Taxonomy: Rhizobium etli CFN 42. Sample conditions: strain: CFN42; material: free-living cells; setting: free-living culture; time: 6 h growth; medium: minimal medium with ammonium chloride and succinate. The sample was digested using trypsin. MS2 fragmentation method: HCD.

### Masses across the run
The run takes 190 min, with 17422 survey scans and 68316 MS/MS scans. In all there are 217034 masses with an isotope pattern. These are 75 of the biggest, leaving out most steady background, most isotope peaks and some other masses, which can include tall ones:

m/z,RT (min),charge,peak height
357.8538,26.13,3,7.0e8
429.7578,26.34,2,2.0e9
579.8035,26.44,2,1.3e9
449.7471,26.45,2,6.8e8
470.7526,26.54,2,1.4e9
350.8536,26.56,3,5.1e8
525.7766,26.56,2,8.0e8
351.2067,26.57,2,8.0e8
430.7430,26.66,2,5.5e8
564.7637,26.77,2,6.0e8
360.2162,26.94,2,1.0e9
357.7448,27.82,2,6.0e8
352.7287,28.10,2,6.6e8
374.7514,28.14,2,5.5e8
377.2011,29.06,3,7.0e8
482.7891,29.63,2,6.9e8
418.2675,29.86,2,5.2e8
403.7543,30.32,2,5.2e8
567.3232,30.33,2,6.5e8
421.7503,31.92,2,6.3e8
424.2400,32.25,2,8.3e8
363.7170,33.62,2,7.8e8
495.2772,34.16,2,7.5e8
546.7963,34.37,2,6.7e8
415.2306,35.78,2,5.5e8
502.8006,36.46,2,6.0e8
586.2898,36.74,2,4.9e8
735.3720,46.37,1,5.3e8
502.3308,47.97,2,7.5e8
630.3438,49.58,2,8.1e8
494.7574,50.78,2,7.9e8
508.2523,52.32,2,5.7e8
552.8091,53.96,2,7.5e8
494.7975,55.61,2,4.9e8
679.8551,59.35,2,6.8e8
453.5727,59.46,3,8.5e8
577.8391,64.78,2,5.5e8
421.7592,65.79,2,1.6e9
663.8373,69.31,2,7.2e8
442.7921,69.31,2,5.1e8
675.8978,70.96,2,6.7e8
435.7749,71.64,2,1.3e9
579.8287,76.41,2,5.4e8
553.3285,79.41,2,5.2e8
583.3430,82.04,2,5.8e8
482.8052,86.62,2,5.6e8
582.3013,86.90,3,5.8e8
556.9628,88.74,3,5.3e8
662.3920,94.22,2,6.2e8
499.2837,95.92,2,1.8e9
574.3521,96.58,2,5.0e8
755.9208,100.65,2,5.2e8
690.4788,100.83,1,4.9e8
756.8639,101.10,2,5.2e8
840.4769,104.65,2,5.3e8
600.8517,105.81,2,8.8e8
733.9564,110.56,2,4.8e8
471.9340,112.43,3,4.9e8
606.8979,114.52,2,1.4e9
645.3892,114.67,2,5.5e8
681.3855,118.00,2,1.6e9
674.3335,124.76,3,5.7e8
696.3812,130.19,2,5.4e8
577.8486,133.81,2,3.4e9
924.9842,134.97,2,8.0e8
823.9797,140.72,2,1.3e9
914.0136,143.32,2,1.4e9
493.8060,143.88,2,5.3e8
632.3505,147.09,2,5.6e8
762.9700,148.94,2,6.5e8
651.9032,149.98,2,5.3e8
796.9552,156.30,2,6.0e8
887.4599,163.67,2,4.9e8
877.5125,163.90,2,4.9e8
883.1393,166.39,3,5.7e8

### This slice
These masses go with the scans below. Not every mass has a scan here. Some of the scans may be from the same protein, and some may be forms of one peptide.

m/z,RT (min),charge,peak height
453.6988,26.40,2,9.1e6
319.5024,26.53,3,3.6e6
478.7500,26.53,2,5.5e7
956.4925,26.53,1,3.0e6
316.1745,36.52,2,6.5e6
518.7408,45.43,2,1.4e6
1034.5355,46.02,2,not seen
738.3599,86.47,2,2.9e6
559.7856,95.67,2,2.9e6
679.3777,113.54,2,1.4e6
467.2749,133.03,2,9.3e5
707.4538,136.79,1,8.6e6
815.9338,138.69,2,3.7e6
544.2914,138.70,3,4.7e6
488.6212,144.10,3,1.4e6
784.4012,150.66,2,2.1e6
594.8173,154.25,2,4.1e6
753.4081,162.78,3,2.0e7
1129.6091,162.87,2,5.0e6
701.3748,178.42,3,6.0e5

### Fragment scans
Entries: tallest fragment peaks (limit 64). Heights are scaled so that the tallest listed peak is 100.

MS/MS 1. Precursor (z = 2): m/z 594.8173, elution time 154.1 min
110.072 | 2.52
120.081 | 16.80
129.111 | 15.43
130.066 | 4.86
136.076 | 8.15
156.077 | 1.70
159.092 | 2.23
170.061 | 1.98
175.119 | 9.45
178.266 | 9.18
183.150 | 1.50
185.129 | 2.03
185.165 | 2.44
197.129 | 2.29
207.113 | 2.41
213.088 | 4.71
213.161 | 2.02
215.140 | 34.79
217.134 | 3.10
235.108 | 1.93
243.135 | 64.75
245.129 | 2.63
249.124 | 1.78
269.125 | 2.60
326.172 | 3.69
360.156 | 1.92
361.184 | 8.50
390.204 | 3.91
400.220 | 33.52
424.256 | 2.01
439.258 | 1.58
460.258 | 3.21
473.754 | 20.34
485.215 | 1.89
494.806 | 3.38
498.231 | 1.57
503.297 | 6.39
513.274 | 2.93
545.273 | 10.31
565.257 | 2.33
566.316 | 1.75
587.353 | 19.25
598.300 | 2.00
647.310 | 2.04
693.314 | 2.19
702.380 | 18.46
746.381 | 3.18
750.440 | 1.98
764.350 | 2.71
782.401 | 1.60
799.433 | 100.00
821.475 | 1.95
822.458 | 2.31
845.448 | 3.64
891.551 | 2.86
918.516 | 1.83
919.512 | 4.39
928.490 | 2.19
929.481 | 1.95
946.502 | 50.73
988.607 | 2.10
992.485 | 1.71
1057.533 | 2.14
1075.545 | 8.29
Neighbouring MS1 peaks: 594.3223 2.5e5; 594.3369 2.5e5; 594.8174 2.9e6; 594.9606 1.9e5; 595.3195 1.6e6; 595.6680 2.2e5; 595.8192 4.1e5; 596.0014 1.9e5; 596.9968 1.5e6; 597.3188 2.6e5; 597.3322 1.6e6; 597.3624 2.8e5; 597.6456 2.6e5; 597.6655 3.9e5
Ion assignments: {"y1": 175.119, "y3": 361.184, "y5": 587.353, "y6": 702.380, "y7": 799.433, "y7++": 400.220, "y8": 946.502, "y8++": 473.754, "y9": 1075.545, "b2": 243.135, "b3": 390.204, "y7-NH3": 782.401, "y8-H2O": 928.490, "y8-NH3": 929.481, "y9-H2O": 1057.533, "a2": 215.140, "int PD": 213.088, "int FP-CO": 217.134, "int FP": 245.129, "int PDL": 326.172, "int FPD": 360.156, "int PDLL": 439.258, "imm. F": 120.081}
Best match: LEFPDLLGER (0.99)
Source protein: Glycogen synthase (glgA, Q2K485)

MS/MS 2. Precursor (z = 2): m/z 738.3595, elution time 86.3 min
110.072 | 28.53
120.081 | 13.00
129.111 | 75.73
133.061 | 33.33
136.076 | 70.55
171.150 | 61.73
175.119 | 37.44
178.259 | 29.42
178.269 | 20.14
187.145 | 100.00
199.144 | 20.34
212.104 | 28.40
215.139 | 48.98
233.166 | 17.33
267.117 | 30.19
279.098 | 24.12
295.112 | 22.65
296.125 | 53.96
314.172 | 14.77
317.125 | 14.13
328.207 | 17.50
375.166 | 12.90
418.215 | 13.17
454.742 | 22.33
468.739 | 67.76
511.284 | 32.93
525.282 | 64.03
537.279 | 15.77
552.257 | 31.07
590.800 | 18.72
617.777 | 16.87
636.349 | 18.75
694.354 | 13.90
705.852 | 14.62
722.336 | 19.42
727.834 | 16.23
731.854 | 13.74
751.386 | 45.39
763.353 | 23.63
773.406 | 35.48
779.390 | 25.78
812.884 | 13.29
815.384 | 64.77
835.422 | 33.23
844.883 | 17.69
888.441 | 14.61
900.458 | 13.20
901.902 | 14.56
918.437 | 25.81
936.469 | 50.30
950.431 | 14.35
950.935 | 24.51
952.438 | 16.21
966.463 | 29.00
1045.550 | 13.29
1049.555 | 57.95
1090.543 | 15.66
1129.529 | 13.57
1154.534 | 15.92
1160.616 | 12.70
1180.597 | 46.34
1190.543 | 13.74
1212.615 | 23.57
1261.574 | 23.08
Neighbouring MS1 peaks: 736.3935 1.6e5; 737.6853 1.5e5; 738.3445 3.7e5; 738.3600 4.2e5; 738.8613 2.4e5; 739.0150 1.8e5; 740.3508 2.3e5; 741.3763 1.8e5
Ion assignments: {"y1": 133.061, "y2": 296.125, "y10": 1190.543, "y11": 1261.574, "b2": 215.139, "b6": 537.279, "b7": 636.349, "b8": 773.406, "b9": 936.469, "b9++": 468.739, "b10": 1049.555, "b10++": 525.282, "b11": 1180.597, "b11++": 590.800, "y2-NH3": 279.098, "a2": 187.145, "int MY-CO": 267.117, "int MY": 295.112, "imm. H": 110.072, "imm. Y": 136.076}
Best match: TLAGGHVHYLMYN (0.99)
Source protein: Inositol monophosphatase protein (RHE_CH02308, Q2K7U8)

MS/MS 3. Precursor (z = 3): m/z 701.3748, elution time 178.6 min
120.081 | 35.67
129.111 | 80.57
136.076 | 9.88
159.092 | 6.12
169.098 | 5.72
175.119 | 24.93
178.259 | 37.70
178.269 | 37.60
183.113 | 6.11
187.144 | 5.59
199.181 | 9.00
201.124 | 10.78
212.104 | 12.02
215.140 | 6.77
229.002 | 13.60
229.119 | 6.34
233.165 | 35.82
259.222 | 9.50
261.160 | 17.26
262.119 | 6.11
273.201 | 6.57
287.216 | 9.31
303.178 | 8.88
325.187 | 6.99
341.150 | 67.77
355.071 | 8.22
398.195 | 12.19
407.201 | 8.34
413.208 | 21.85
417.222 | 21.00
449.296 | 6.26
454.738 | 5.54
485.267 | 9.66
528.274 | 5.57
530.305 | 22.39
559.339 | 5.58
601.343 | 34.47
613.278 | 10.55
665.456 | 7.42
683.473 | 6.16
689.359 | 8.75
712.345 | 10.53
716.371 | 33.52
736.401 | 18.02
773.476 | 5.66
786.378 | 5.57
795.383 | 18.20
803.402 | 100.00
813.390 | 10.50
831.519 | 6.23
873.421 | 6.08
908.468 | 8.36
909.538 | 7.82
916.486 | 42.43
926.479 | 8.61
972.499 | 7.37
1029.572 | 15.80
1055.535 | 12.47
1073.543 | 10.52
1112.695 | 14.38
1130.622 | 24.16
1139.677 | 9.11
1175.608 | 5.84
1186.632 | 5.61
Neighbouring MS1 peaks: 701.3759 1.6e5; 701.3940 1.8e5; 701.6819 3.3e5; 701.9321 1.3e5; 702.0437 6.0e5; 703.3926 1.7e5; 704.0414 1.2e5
Ion assignments: {"y1": 175.119, "y2": 303.178, "y3": 417.222, "y4": 530.305, "y5": 601.343, "y6": 716.371, "y7": 803.402, "y8": 916.486, "y9": 1029.572, "y10": 1130.622, "b2": 261.160, "b8": 972.499, "b9": 1073.543, "b10": 1186.632, "y7-NH3": 786.378, "b9-H2O": 1055.535, "a2": 233.165, "int VT-H2O": 183.113, "int TL-CO": 187.144, "int VT": 201.124, "int PN": 212.104, "int TL": 215.140, "int LPN": 325.187, "int PNLC[+57.0215]Q": 613.278, "int PNLC[+57.0215]QV": 712.345, "imm. F": 120.081}
Best match: FLPNLC[+57.0215]QVTLISDALNQR (0.99)
Source protein: Large ribosomal subunit protein bL28 (rpmB, Q2K3M2)

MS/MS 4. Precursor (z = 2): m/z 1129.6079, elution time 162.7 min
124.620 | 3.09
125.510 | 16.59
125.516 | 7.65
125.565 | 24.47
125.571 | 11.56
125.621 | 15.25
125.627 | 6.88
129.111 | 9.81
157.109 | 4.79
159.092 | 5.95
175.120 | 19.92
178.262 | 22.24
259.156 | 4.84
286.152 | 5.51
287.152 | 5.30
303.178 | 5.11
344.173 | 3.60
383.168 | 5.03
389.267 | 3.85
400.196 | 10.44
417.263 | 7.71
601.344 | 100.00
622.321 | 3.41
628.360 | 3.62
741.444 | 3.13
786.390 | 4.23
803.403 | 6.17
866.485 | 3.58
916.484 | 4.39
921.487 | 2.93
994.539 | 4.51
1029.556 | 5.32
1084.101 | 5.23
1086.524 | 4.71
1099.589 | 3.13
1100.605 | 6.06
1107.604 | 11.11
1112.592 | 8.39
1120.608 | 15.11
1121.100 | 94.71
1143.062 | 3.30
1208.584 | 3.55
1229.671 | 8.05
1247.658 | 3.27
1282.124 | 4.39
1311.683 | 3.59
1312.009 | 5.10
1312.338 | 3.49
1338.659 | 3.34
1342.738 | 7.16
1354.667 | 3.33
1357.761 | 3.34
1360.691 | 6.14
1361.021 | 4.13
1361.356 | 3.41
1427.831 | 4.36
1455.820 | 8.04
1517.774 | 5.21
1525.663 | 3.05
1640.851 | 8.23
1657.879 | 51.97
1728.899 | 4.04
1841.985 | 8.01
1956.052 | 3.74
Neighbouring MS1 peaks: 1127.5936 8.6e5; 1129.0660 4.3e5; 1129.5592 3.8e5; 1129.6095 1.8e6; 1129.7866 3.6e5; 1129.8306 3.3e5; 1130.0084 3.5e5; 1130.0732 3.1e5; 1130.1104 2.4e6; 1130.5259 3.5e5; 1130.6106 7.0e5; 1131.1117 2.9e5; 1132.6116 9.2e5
Against scan 3, the neutral mass is about 156.10 Da heavier. Recurring here: that scan's y1, y2, y5, y7 and y8. Moved by the same mass: scan 3's b2 to 417.263 (b3 here), b10 to 1342.738 (b11 here).
Ion assignments: {"y1": 175.120, "y2": 303.178, "y5": 601.344, "y7": 803.403, "y8": 916.484, "y11": 1229.671, "y12": 1357.761, "y13": 1517.774, "b3": 417.263, "b5": 628.360, "b6": 741.444, "b11": 1342.738, "b12": 1455.820, "b14": 1657.879, "b15": 1728.899, "b16": 1841.985, "b17": 1956.052, "y1-H2O": 157.109, "y2-NH3": 286.152, "y3-NH3": 400.196, "b2-NH3": 287.152, "b14-NH3": 1640.851, "a3": 389.267, "a12": 1427.831, "parent-H2O++": 1120.608, "parent-NH3++": 1121.100}
Best match: RFLPNLC[+57.0215]QVTLISDALNQR (0.99)
Source protein: Large ribosomal subunit protein bL28 (rpmB, Q2K3M2)

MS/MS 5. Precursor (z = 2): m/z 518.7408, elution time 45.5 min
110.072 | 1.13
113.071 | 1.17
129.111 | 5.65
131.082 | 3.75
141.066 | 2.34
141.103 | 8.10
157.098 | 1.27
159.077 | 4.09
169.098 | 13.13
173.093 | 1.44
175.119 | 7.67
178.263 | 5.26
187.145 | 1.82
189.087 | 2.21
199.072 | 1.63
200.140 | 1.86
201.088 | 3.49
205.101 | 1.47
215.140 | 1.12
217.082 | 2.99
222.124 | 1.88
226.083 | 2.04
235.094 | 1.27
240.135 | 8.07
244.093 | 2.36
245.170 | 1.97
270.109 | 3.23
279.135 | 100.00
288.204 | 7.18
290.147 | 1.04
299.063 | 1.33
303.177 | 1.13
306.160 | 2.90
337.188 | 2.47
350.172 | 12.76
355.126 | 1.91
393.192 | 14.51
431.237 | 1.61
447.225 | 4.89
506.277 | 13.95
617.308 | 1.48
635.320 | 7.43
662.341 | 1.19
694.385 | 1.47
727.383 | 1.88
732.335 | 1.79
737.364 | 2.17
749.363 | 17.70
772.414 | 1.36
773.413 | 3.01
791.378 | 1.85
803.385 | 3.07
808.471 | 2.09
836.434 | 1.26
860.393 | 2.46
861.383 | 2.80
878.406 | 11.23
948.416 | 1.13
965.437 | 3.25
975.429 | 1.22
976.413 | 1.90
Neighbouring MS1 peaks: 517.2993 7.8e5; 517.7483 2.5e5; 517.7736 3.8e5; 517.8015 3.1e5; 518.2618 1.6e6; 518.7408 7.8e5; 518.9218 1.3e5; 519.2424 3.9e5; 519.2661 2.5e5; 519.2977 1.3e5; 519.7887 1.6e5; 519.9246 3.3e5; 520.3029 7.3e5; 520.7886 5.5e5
Ion assignments: {"y1": 175.119, "y2": 306.160, "y3": 393.192, "y4": 506.277, "y5": 635.320, "y6": 749.363, "y7": 878.406, "y8": 965.437, "b2": 159.077, "y5-H2O": 617.308, "y6-NH3": 732.335, "y7-H2O": 860.393, "y7-NH3": 861.383, "y8-NH3": 948.416, "b2-H2O": 141.066, "b3-H2O": 270.109, "a2": 131.082}
Best match: ASENELSMR (0.99)
Source protein: Large ribosomal subunit protein bL28 (rpmB, Q2K3M2)

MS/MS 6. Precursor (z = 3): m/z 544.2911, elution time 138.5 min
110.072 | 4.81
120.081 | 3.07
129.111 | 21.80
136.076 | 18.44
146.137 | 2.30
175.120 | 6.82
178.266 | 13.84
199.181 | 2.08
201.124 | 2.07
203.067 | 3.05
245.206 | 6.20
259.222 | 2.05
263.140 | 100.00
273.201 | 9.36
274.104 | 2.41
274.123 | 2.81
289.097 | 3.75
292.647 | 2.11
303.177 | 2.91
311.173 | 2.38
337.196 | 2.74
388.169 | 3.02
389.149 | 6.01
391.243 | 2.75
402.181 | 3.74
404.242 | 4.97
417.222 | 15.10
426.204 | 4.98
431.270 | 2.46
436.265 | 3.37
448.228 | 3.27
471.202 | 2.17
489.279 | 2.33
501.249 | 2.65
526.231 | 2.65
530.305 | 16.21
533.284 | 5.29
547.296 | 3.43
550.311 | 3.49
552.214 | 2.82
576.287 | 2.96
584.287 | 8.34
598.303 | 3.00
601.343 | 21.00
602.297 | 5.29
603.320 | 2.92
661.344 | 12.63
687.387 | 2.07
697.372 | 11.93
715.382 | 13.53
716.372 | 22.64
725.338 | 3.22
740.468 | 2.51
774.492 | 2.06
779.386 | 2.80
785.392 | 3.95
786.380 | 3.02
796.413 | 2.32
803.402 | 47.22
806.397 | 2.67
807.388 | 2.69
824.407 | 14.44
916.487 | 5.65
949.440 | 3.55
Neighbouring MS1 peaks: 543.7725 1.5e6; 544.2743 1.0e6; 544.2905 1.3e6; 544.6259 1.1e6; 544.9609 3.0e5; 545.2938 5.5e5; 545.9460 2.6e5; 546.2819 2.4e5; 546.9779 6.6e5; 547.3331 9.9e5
Compared with scan 3, the neutral mass is about 471.25 Da lighter. Shared peaks include scan 3's y1, y2, y3, y4, y5, y6, y7 and y8. Shifted by that mass: that scan's b8 to 501.249 (b4 here), b9 to 602.297 (b5 here), b10 to 715.382 (b6 here).
Ion assignments: {"y1": 175.120, "y2": 303.177, "y3": 417.222, "y4": 530.305, "y5": 601.343, "y6": 716.372, "y7": 803.402, "y8": 916.487, "b2": 274.123, "b3": 402.181, "b4": 501.249, "b5": 602.297, "b6": 715.382, "y7-H2O": 785.392, "y7-NH3": 786.380, "b5-H2O": 584.287, "b6-H2O": 697.372, "a6": 687.387, "int SDA": 274.104, "int C[+57.0215]QV": 388.169}
Best match: LC[+57.0215]QVTLISDALNQR (0.99)
Source protein: Large ribosomal subunit protein bL28 (rpmB, Q2K3M2)

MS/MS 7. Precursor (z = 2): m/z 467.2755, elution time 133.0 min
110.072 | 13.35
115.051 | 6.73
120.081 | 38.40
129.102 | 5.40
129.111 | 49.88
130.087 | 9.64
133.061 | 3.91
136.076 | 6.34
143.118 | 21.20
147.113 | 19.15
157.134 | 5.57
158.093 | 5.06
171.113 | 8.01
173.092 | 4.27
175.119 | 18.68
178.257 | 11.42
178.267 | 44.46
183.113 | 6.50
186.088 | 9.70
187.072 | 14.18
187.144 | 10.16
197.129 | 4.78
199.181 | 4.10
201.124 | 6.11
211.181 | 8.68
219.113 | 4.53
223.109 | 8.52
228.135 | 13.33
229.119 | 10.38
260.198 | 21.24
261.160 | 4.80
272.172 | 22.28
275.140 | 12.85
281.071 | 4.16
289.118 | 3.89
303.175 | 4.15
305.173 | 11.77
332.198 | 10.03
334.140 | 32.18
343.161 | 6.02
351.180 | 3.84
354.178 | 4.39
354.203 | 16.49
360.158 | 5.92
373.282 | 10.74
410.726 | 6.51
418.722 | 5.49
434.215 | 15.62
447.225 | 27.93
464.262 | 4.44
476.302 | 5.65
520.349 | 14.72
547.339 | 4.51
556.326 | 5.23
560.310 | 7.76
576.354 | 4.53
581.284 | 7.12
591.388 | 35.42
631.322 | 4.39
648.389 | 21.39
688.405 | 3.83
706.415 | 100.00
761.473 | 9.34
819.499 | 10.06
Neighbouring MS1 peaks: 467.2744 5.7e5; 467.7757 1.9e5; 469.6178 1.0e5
Ion assignments: {"y1": 147.113, "y2": 260.198, "y3": 373.282, "y4": 520.349, "y5": 591.388, "y6": 706.415, "y7": 819.499, "b2": 115.051, "b3": 228.135, "b4": 343.161, "y1-H2O": 129.102, "y1-NH3": 130.087, "y6-H2O": 688.405, "int AFL": 332.198, "int DAF": 334.140, "int LDAF": 447.225, "imm. F": 120.081}
Best match: GGLDAFLIK (0.50); else GGLDAFLLK (0.50)
The I/L forms fit the peaks equally well.
Source protein: Large ribosomal subunit protein bL28 (rpmB, Q2K3M2)

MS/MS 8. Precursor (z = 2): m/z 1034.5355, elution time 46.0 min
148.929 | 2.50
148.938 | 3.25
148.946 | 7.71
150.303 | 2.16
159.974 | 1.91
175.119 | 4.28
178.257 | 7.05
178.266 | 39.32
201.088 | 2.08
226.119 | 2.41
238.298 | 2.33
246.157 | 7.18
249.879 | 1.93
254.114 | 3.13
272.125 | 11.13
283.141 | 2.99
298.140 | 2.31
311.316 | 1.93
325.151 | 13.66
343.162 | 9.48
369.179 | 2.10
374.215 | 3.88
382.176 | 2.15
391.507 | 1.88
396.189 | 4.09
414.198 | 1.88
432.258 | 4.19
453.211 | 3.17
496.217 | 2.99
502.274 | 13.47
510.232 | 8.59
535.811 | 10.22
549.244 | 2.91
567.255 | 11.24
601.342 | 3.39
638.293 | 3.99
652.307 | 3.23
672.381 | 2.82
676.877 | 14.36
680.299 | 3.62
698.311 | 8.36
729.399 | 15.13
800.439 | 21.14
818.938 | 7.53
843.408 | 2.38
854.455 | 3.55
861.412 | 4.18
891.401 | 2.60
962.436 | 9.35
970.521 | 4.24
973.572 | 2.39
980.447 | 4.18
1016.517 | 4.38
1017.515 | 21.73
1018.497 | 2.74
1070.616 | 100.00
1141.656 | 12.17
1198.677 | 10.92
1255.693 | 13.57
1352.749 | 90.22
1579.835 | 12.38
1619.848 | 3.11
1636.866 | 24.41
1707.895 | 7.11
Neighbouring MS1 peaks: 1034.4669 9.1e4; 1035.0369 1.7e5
Ion assignments: nothing assigned
Best match: unidentified

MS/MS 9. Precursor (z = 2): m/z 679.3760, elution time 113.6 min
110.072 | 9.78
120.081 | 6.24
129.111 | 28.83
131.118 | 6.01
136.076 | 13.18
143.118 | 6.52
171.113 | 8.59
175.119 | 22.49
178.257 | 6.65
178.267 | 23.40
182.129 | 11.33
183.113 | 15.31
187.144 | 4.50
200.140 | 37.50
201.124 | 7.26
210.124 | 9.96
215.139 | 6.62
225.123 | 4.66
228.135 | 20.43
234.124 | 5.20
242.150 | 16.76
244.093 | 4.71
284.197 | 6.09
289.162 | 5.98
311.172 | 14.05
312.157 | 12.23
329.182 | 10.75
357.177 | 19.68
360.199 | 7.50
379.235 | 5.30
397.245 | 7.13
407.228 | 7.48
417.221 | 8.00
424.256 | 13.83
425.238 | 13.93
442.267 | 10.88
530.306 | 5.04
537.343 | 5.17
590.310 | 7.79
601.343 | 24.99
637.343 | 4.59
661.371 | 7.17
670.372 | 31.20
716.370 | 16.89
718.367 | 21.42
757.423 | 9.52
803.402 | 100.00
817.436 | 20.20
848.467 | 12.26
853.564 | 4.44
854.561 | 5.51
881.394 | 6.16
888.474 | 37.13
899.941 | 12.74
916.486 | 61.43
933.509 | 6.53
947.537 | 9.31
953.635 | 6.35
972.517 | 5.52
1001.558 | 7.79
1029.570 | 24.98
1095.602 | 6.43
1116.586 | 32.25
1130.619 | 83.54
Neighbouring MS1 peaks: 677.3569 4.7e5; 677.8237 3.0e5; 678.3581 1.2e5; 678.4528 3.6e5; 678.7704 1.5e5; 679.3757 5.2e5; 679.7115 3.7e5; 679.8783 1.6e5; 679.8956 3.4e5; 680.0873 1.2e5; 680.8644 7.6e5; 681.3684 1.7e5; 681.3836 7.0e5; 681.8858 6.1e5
Against scan 6, the neutral mass is about 273.11 Da lighter. Recurring here: scan 6's y1, y3, y4, y5, y6, y7 and y8. Shifted by that mass: scan 6's b4 to 228.135 (b2 here), b5 to 329.182 (b3 here), b6 to 442.267 (b4 here).
Ion assignments: {"y1": 175.119, "y3": 417.221, "y4": 530.306, "y5": 601.343, "y6": 716.370, "y7": 803.402, "y8": 916.486, "y9": 1029.570, "y10": 1130.619, "b2": 228.135, "b3": 329.182, "b4": 442.267, "b2-H2O": 210.124, "b3-H2O": 311.172, "b3-NH3": 312.157, "b4-H2O": 424.256, "b4-NH3": 425.238, "b5-H2O": 537.343, "a2": 200.140, "parent-H2O++": 670.372, "int VT-H2O": 183.113, "int TL-CO": 187.144, "int VT": 201.124, "int TL": 215.139}
Best match: QVTLISDALNQR (0.99)
Source protein: Large ribosomal subunit protein bL28 (rpmB, Q2K3M2)

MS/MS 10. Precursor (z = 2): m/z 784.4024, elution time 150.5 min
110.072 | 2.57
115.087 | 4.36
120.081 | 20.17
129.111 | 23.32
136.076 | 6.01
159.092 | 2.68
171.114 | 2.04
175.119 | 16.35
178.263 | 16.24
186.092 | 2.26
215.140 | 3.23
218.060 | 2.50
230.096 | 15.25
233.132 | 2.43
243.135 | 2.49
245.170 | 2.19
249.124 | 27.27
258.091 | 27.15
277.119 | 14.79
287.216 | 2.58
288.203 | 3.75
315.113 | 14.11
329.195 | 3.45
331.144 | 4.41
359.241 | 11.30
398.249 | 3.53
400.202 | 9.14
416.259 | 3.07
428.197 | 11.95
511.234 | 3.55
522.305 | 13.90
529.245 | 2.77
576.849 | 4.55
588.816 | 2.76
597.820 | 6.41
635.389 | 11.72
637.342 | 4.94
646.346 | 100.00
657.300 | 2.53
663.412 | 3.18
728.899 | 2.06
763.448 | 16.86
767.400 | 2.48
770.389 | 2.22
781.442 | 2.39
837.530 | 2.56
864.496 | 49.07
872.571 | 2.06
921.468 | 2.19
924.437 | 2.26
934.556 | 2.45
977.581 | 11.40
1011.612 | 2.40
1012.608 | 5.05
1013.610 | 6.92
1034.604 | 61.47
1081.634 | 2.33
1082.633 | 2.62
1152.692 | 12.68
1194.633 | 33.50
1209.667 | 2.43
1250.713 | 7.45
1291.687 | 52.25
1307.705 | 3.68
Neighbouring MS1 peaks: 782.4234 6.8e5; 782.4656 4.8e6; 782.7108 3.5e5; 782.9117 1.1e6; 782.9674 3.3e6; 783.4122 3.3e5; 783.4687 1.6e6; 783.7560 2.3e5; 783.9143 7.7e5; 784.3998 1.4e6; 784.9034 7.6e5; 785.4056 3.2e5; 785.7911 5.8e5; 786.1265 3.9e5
Ion assignments: {"y1": 175.119, "y2": 288.203, "y3": 359.241, "y4": 522.305, "y5": 635.389, "y6": 763.448, "y7": 864.496, "y8": 977.581, "y9": 1034.604, "y10": 1194.633, "y10++": 597.820, "y11": 1291.687, "y11++": 646.346, "b2": 277.119, "y10-H2O++": 588.816, "y11-H2O++": 637.342, "a2": 249.124, "int GL": 171.114, "int LT": 215.140, "int C[+57.0215]G": 218.060, "int PC[+57.0215]-CO": 230.096, "int PC[+57.0215]": 258.091, "int PC[+57.0215]G": 315.113, "int C[+57.0215]GL": 331.144, "int PC[+57.0215]GL": 428.197, "int PC[+57.0215]GLT": 529.245, "int PC[+57.0215]GLTQ": 657.300, "imm. F": 120.081, "imm. Y": 136.076}
Best match: FEPC[+57.0215]GLTQLYALR (0.99)
Source protein: Glycogen synthase (glgA, Q2K485)

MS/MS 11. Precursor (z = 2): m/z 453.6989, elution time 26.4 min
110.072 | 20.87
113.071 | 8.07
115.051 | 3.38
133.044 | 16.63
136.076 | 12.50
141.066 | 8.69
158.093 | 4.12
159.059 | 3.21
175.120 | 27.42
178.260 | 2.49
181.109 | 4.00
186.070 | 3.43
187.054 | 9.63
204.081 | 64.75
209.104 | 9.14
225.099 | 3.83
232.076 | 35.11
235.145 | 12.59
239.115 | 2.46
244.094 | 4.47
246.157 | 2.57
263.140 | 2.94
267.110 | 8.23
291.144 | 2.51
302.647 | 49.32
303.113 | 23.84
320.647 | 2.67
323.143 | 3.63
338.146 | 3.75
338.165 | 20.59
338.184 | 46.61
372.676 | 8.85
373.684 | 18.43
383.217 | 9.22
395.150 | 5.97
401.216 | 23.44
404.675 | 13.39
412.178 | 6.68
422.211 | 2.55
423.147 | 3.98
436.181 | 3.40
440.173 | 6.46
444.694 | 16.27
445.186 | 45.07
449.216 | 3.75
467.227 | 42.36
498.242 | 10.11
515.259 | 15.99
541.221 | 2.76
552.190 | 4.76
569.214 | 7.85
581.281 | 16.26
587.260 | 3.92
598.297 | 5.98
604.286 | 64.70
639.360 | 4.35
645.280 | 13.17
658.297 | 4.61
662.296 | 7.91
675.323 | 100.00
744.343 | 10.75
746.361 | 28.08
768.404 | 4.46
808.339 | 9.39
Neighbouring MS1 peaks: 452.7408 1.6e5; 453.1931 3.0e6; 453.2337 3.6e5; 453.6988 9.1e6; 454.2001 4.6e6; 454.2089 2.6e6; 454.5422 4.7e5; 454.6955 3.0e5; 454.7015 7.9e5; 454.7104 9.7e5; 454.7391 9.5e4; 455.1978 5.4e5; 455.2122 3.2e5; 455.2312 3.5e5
Ion assignments: {"y1": 175.120, "y2": 338.184, "y3": 467.227, "y4": 604.286, "y4++": 302.647, "y5": 675.323, "y5++": 338.165, "y6": 746.361, "y6++": 373.684, "b2": 232.076, "b3": 303.113, "b4": 440.173, "b5": 569.214, "y1-NH3": 158.093, "y3-H2O": 449.216, "y4-NH3": 587.260, "y5-NH3": 658.297, "a1": 133.044, "a2": 204.081, "a4": 412.178, "a5": 541.221, "parent-H2O++": 444.694, "parent-NH3++": 445.186, "int AH-CO": 181.109, "int AH": 209.104, "int HE-CO": 239.115, "int HE": 267.110, "int AHE": 338.146, "imm. H": 110.072, "imm. Y": 136.076}
Best match: C[+57.0215]AAHEYR (0.99)
Source protein: Inositol monophosphatase protein (RHE_CH02308, Q2K7U8)
Likely also present: GGEM[+15.9949]NPER [z=2] - b2 115.051, b3 244.094, y3 401.216, y4 515.259, y5 662.296

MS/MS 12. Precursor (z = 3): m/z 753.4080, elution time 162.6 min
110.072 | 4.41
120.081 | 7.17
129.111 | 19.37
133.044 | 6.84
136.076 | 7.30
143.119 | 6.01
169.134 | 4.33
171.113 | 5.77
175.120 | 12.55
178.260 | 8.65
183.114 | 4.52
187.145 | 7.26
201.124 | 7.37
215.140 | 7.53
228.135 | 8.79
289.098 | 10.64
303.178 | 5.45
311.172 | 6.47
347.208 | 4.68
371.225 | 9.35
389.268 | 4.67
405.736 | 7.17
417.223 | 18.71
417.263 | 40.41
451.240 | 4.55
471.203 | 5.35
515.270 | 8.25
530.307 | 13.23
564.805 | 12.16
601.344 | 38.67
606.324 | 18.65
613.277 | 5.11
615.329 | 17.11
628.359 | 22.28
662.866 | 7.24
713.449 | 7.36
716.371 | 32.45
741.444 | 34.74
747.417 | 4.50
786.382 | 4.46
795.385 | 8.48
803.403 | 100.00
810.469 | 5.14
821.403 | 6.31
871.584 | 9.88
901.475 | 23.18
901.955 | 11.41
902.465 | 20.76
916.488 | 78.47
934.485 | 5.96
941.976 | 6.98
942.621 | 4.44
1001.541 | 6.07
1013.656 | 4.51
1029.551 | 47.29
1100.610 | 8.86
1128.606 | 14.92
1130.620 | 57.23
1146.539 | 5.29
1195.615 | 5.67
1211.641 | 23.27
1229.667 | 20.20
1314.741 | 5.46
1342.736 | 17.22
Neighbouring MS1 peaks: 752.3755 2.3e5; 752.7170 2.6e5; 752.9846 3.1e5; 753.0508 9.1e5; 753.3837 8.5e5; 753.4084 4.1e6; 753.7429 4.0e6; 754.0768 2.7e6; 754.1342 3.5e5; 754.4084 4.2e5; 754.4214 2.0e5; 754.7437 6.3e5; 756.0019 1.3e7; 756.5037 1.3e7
Same neutral mass as scan 4, in a different charge state and at about the same time. Shared peaks include scan 4's b5, b6, b11, y1, y2, y5, y7 and y8.
Ion assignments: {"y1": 175.120, "y2": 303.178, "y3": 417.223, "y4": 530.307, "y5": 601.344, "y6": 716.371, "y7": 803.403, "y8": 916.488, "y10": 1130.620, "b3": 417.263, "b5": 628.359, "b6": 741.444, "b6++": 371.225, "b7": 901.475, "b7++": 451.240, "b8++": 515.270, "b9": 1128.606, "b9++": 564.805, "b10++": 615.329, "b11": 1342.736, "y7-NH3": 786.382, "b10-H2O": 1211.641, "b10-H2O++": 606.324, "b11-H2O++": 662.866, "a3": 389.268, "a6": 713.449, "a9": 1100.610, "a11": 1314.741, "int VT-H2O": 183.114, "int TL-CO": 187.145, "int VT": 201.124, "int TL": 215.140, "int NL": 228.135, "int C[+57.0215]Q": 289.098, "int PNLC[+57.0215]Q": 613.277, "imm. F": 120.081, "imm. C(cam)": 133.044}
Best match: RFLPNLC[+57.0215]QVTLISDALNQR (0.99)
Source protein: Large ribosomal subunit protein bL28 (rpmB, Q2K3M2)

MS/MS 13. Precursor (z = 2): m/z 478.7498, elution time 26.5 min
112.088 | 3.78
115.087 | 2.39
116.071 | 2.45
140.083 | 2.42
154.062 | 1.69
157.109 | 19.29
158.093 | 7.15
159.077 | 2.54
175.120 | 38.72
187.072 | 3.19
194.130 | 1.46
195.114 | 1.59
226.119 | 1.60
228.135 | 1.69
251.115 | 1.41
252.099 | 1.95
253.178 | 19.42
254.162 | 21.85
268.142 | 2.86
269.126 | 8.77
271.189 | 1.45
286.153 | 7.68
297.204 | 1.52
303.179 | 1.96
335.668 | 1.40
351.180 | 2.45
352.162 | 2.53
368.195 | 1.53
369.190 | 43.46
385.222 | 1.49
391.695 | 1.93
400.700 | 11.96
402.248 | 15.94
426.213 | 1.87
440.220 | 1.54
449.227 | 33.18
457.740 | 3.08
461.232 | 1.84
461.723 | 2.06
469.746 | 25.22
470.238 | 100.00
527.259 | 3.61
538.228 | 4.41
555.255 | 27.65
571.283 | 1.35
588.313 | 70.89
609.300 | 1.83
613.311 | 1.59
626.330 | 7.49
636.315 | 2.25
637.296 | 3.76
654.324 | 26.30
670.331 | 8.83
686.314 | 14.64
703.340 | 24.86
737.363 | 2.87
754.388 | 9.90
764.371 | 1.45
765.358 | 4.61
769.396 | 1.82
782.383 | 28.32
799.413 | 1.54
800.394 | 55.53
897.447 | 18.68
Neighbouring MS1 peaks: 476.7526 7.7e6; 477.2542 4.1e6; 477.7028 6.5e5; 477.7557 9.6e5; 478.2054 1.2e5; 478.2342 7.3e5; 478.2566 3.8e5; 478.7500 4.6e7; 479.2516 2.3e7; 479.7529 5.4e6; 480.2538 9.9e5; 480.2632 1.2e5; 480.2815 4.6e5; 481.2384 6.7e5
Ion assignments: {"y1": 175.120, "y2": 303.179, "y3": 402.248, "y5": 588.313, "y6": 703.340, "y7": 800.394, "y7++": 400.700, "b2": 254.162, "b3": 369.190, "b4": 426.213, "b5": 555.255, "b6": 654.324, "b7": 782.383, "b7++": 391.695, "y1-H2O": 157.109, "y1-NH3": 158.093, "y2-NH3": 286.153, "y3-NH3": 385.222, "y5-NH3": 571.283, "y6-NH3": 686.314, "b3-H2O": 351.180, "b3-NH3": 352.162, "b5-NH3": 538.228, "b5-H2O++": 269.126, "b6-H2O": 636.315, "b6-NH3": 637.296, "b7-H2O": 764.371, "b7-NH3": 765.358, "a5": 527.259, "a6": 626.330, "a7": 754.388, "parent-H2O++": 469.746, "parent-NH3++": 470.238, "int GE-CO": 159.077, "int GE": 187.072, "int VQ": 228.135, "imm. R-NH3": 112.088}
Best match: RPDGEVQR (0.99)
Source protein: Inositol monophosphatase protein (RHE_CH02308, Q2K7U8)

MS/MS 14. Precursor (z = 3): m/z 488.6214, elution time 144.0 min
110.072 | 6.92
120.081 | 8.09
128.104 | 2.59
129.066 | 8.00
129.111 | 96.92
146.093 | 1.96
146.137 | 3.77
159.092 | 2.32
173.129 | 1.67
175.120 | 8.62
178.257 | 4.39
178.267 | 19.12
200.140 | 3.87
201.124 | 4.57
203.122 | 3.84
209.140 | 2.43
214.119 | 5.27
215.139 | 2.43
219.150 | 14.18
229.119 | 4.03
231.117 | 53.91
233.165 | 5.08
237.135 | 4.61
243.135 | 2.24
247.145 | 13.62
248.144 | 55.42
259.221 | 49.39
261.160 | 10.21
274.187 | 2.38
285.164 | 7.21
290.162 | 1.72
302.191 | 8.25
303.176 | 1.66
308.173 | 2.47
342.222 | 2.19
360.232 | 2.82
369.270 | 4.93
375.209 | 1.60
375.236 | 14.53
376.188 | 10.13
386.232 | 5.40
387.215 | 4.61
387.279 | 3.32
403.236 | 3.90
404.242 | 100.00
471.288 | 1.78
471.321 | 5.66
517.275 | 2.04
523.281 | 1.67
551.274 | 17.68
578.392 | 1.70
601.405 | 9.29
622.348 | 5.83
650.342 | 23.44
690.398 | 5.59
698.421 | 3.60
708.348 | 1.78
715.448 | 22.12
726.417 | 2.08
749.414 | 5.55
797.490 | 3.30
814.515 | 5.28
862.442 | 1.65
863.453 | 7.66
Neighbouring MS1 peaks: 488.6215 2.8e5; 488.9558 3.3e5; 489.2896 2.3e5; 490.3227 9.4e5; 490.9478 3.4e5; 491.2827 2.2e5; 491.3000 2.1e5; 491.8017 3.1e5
Ion assignments: {"y1": 175.120, "y2": 274.187, "y3": 375.236, "y5": 601.405, "y6": 715.448, "y7": 814.515, "y10+++": 386.232, "b2": 237.135, "b3": 308.173, "b5": 551.274, "b6": 650.342, "b7": 749.414, "b7++": 375.209, "b8": 863.453, "y6-NH3": 698.421, "y7-NH3": 797.490, "b3-H2O": 290.162, "a2": 209.140, "a5": 523.281, "a6": 622.348, "imm. H": 110.072, "imm. W": 159.092}
Best match: HVAWGVVNLLTVR (0.99)
Source protein: Probable transcriptional regulator protein, GntR family (RHE_PC00021, Q2K170)

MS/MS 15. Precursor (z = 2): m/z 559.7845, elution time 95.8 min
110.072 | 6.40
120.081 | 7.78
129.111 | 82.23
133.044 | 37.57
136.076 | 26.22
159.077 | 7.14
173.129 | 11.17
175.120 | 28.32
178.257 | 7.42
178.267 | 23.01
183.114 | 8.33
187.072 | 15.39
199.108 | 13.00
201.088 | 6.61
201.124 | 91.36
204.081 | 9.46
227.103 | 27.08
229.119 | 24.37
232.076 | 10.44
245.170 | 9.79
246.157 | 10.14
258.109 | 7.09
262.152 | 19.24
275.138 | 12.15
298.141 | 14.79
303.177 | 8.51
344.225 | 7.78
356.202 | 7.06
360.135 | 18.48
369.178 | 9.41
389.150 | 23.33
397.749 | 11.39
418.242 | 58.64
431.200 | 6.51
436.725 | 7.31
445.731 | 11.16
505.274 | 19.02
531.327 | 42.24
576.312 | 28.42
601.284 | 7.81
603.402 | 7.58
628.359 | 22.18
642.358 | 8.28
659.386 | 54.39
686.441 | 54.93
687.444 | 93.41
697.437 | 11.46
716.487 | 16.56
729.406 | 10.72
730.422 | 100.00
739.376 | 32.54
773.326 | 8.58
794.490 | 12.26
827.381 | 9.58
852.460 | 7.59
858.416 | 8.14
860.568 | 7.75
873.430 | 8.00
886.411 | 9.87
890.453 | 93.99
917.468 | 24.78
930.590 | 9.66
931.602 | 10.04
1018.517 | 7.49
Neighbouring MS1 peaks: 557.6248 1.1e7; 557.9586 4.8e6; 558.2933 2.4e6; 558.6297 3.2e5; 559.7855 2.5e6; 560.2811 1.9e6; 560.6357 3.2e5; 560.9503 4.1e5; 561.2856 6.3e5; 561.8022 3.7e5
Ion assignments: {"y1": 175.120, "y2": 262.152, "y4": 418.242, "y5": 531.327, "y6": 659.386, "y7": 730.422, "y8": 890.453, "y8++": 445.731, "b2": 229.119, "b3": 389.150, "y6-NH3": 642.358, "y8-NH3": 873.430, "y8-H2O++": 436.725, "a2": 201.124, "int C[+57.0215]A-CO": 204.081, "int C[+57.0215]A": 232.076, "int C[+57.0215]AQ": 360.135, "imm. C(cam)": 133.044}
Best match: DLC[+57.0215]AQLGVSR (0.99)
Source protein: Probable transcriptional regulator protein, GntR family (RHE_PC00021, Q2K170)
Likely also present: RPETEC[+57.0215]LPPLVAAAR [z=3] - y2 246.157, y7 697.437, b6 773.326, y8 794.490, b7 886.411

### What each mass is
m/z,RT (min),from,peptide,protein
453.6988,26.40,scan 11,C[+57.0215]AAHEYR,Inositol monophosphatase protein (Q2K7U8)
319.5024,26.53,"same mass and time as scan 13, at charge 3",RPDGEVQR,Inositol monophosphatase protein (Q2K7U8)
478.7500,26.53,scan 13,RPDGEVQR,Inositol monophosphatase protein (Q2K7U8)
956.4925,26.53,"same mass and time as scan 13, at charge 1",RPDGEVQR,Inositol monophosphatase protein (Q2K7U8)
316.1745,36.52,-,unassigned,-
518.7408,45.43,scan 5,ASENELSMR,rpmB
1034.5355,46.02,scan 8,unassigned,-
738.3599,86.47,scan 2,TLAGGHVHYLMYN,Inositol monophosphatase protein (Q2K7U8)
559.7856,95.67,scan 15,DLC[+57.0215]AQLGVSR,"Probable transcriptional regulator protein, GntR family (Q2K170)"
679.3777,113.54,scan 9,QVTLISDALNQR,rpmB
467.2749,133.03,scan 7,GGLDAFLIK (I or L uncertain),rpmB
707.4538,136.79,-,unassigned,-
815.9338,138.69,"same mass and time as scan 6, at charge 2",LC[+57.0215]QVTLISDALNQR,rpmB
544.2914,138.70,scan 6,LC[+57.0215]QVTLISDALNQR,rpmB
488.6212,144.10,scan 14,HVAWGVVNLLTVR,"Probable transcriptional regulator protein, GntR family (Q2K170)"
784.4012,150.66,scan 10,FEPC[+57.0215]GLTQLYALR,glgA
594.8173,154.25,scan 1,LEFPDLLGER,glgA
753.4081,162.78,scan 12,RFLPNLC[+57.0215]QVTLISDALNQR,rpmB
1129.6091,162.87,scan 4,RFLPNLC[+57.0215]QVTLISDALNQR,rpmB
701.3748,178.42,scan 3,FLPNLC[+57.0215]QVTLISDALNQR,rpmB

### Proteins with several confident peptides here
- Scans 1 and 10: 2 peptides of Glycogen synthase (glgA, Q2K485). These scans cover residues 58-67 and 375-387 of its 480 residues.
- Scans 2, 11 and 13: 3 peptides of Inositol monophosphatase protein (RHE_CH02308, Q2K7U8). These scans cover residues 147-154 and 198-217 of its 274 residues.
- Scans 3, 4, 5, 6, 7, 9 and 12: 6 peptides of Large ribosomal subunit protein bL28 (rpmB, Q2K3M2). These scans cover residues 28-46 and 63-80 of its 98 residues.
- Scans 14 and 15: 2 peptides of Probable transcriptional regulator protein, GntR family (RHE_PC00021, Q2K170). These scans cover residues 46-55 and 156-168 of its 231 residues.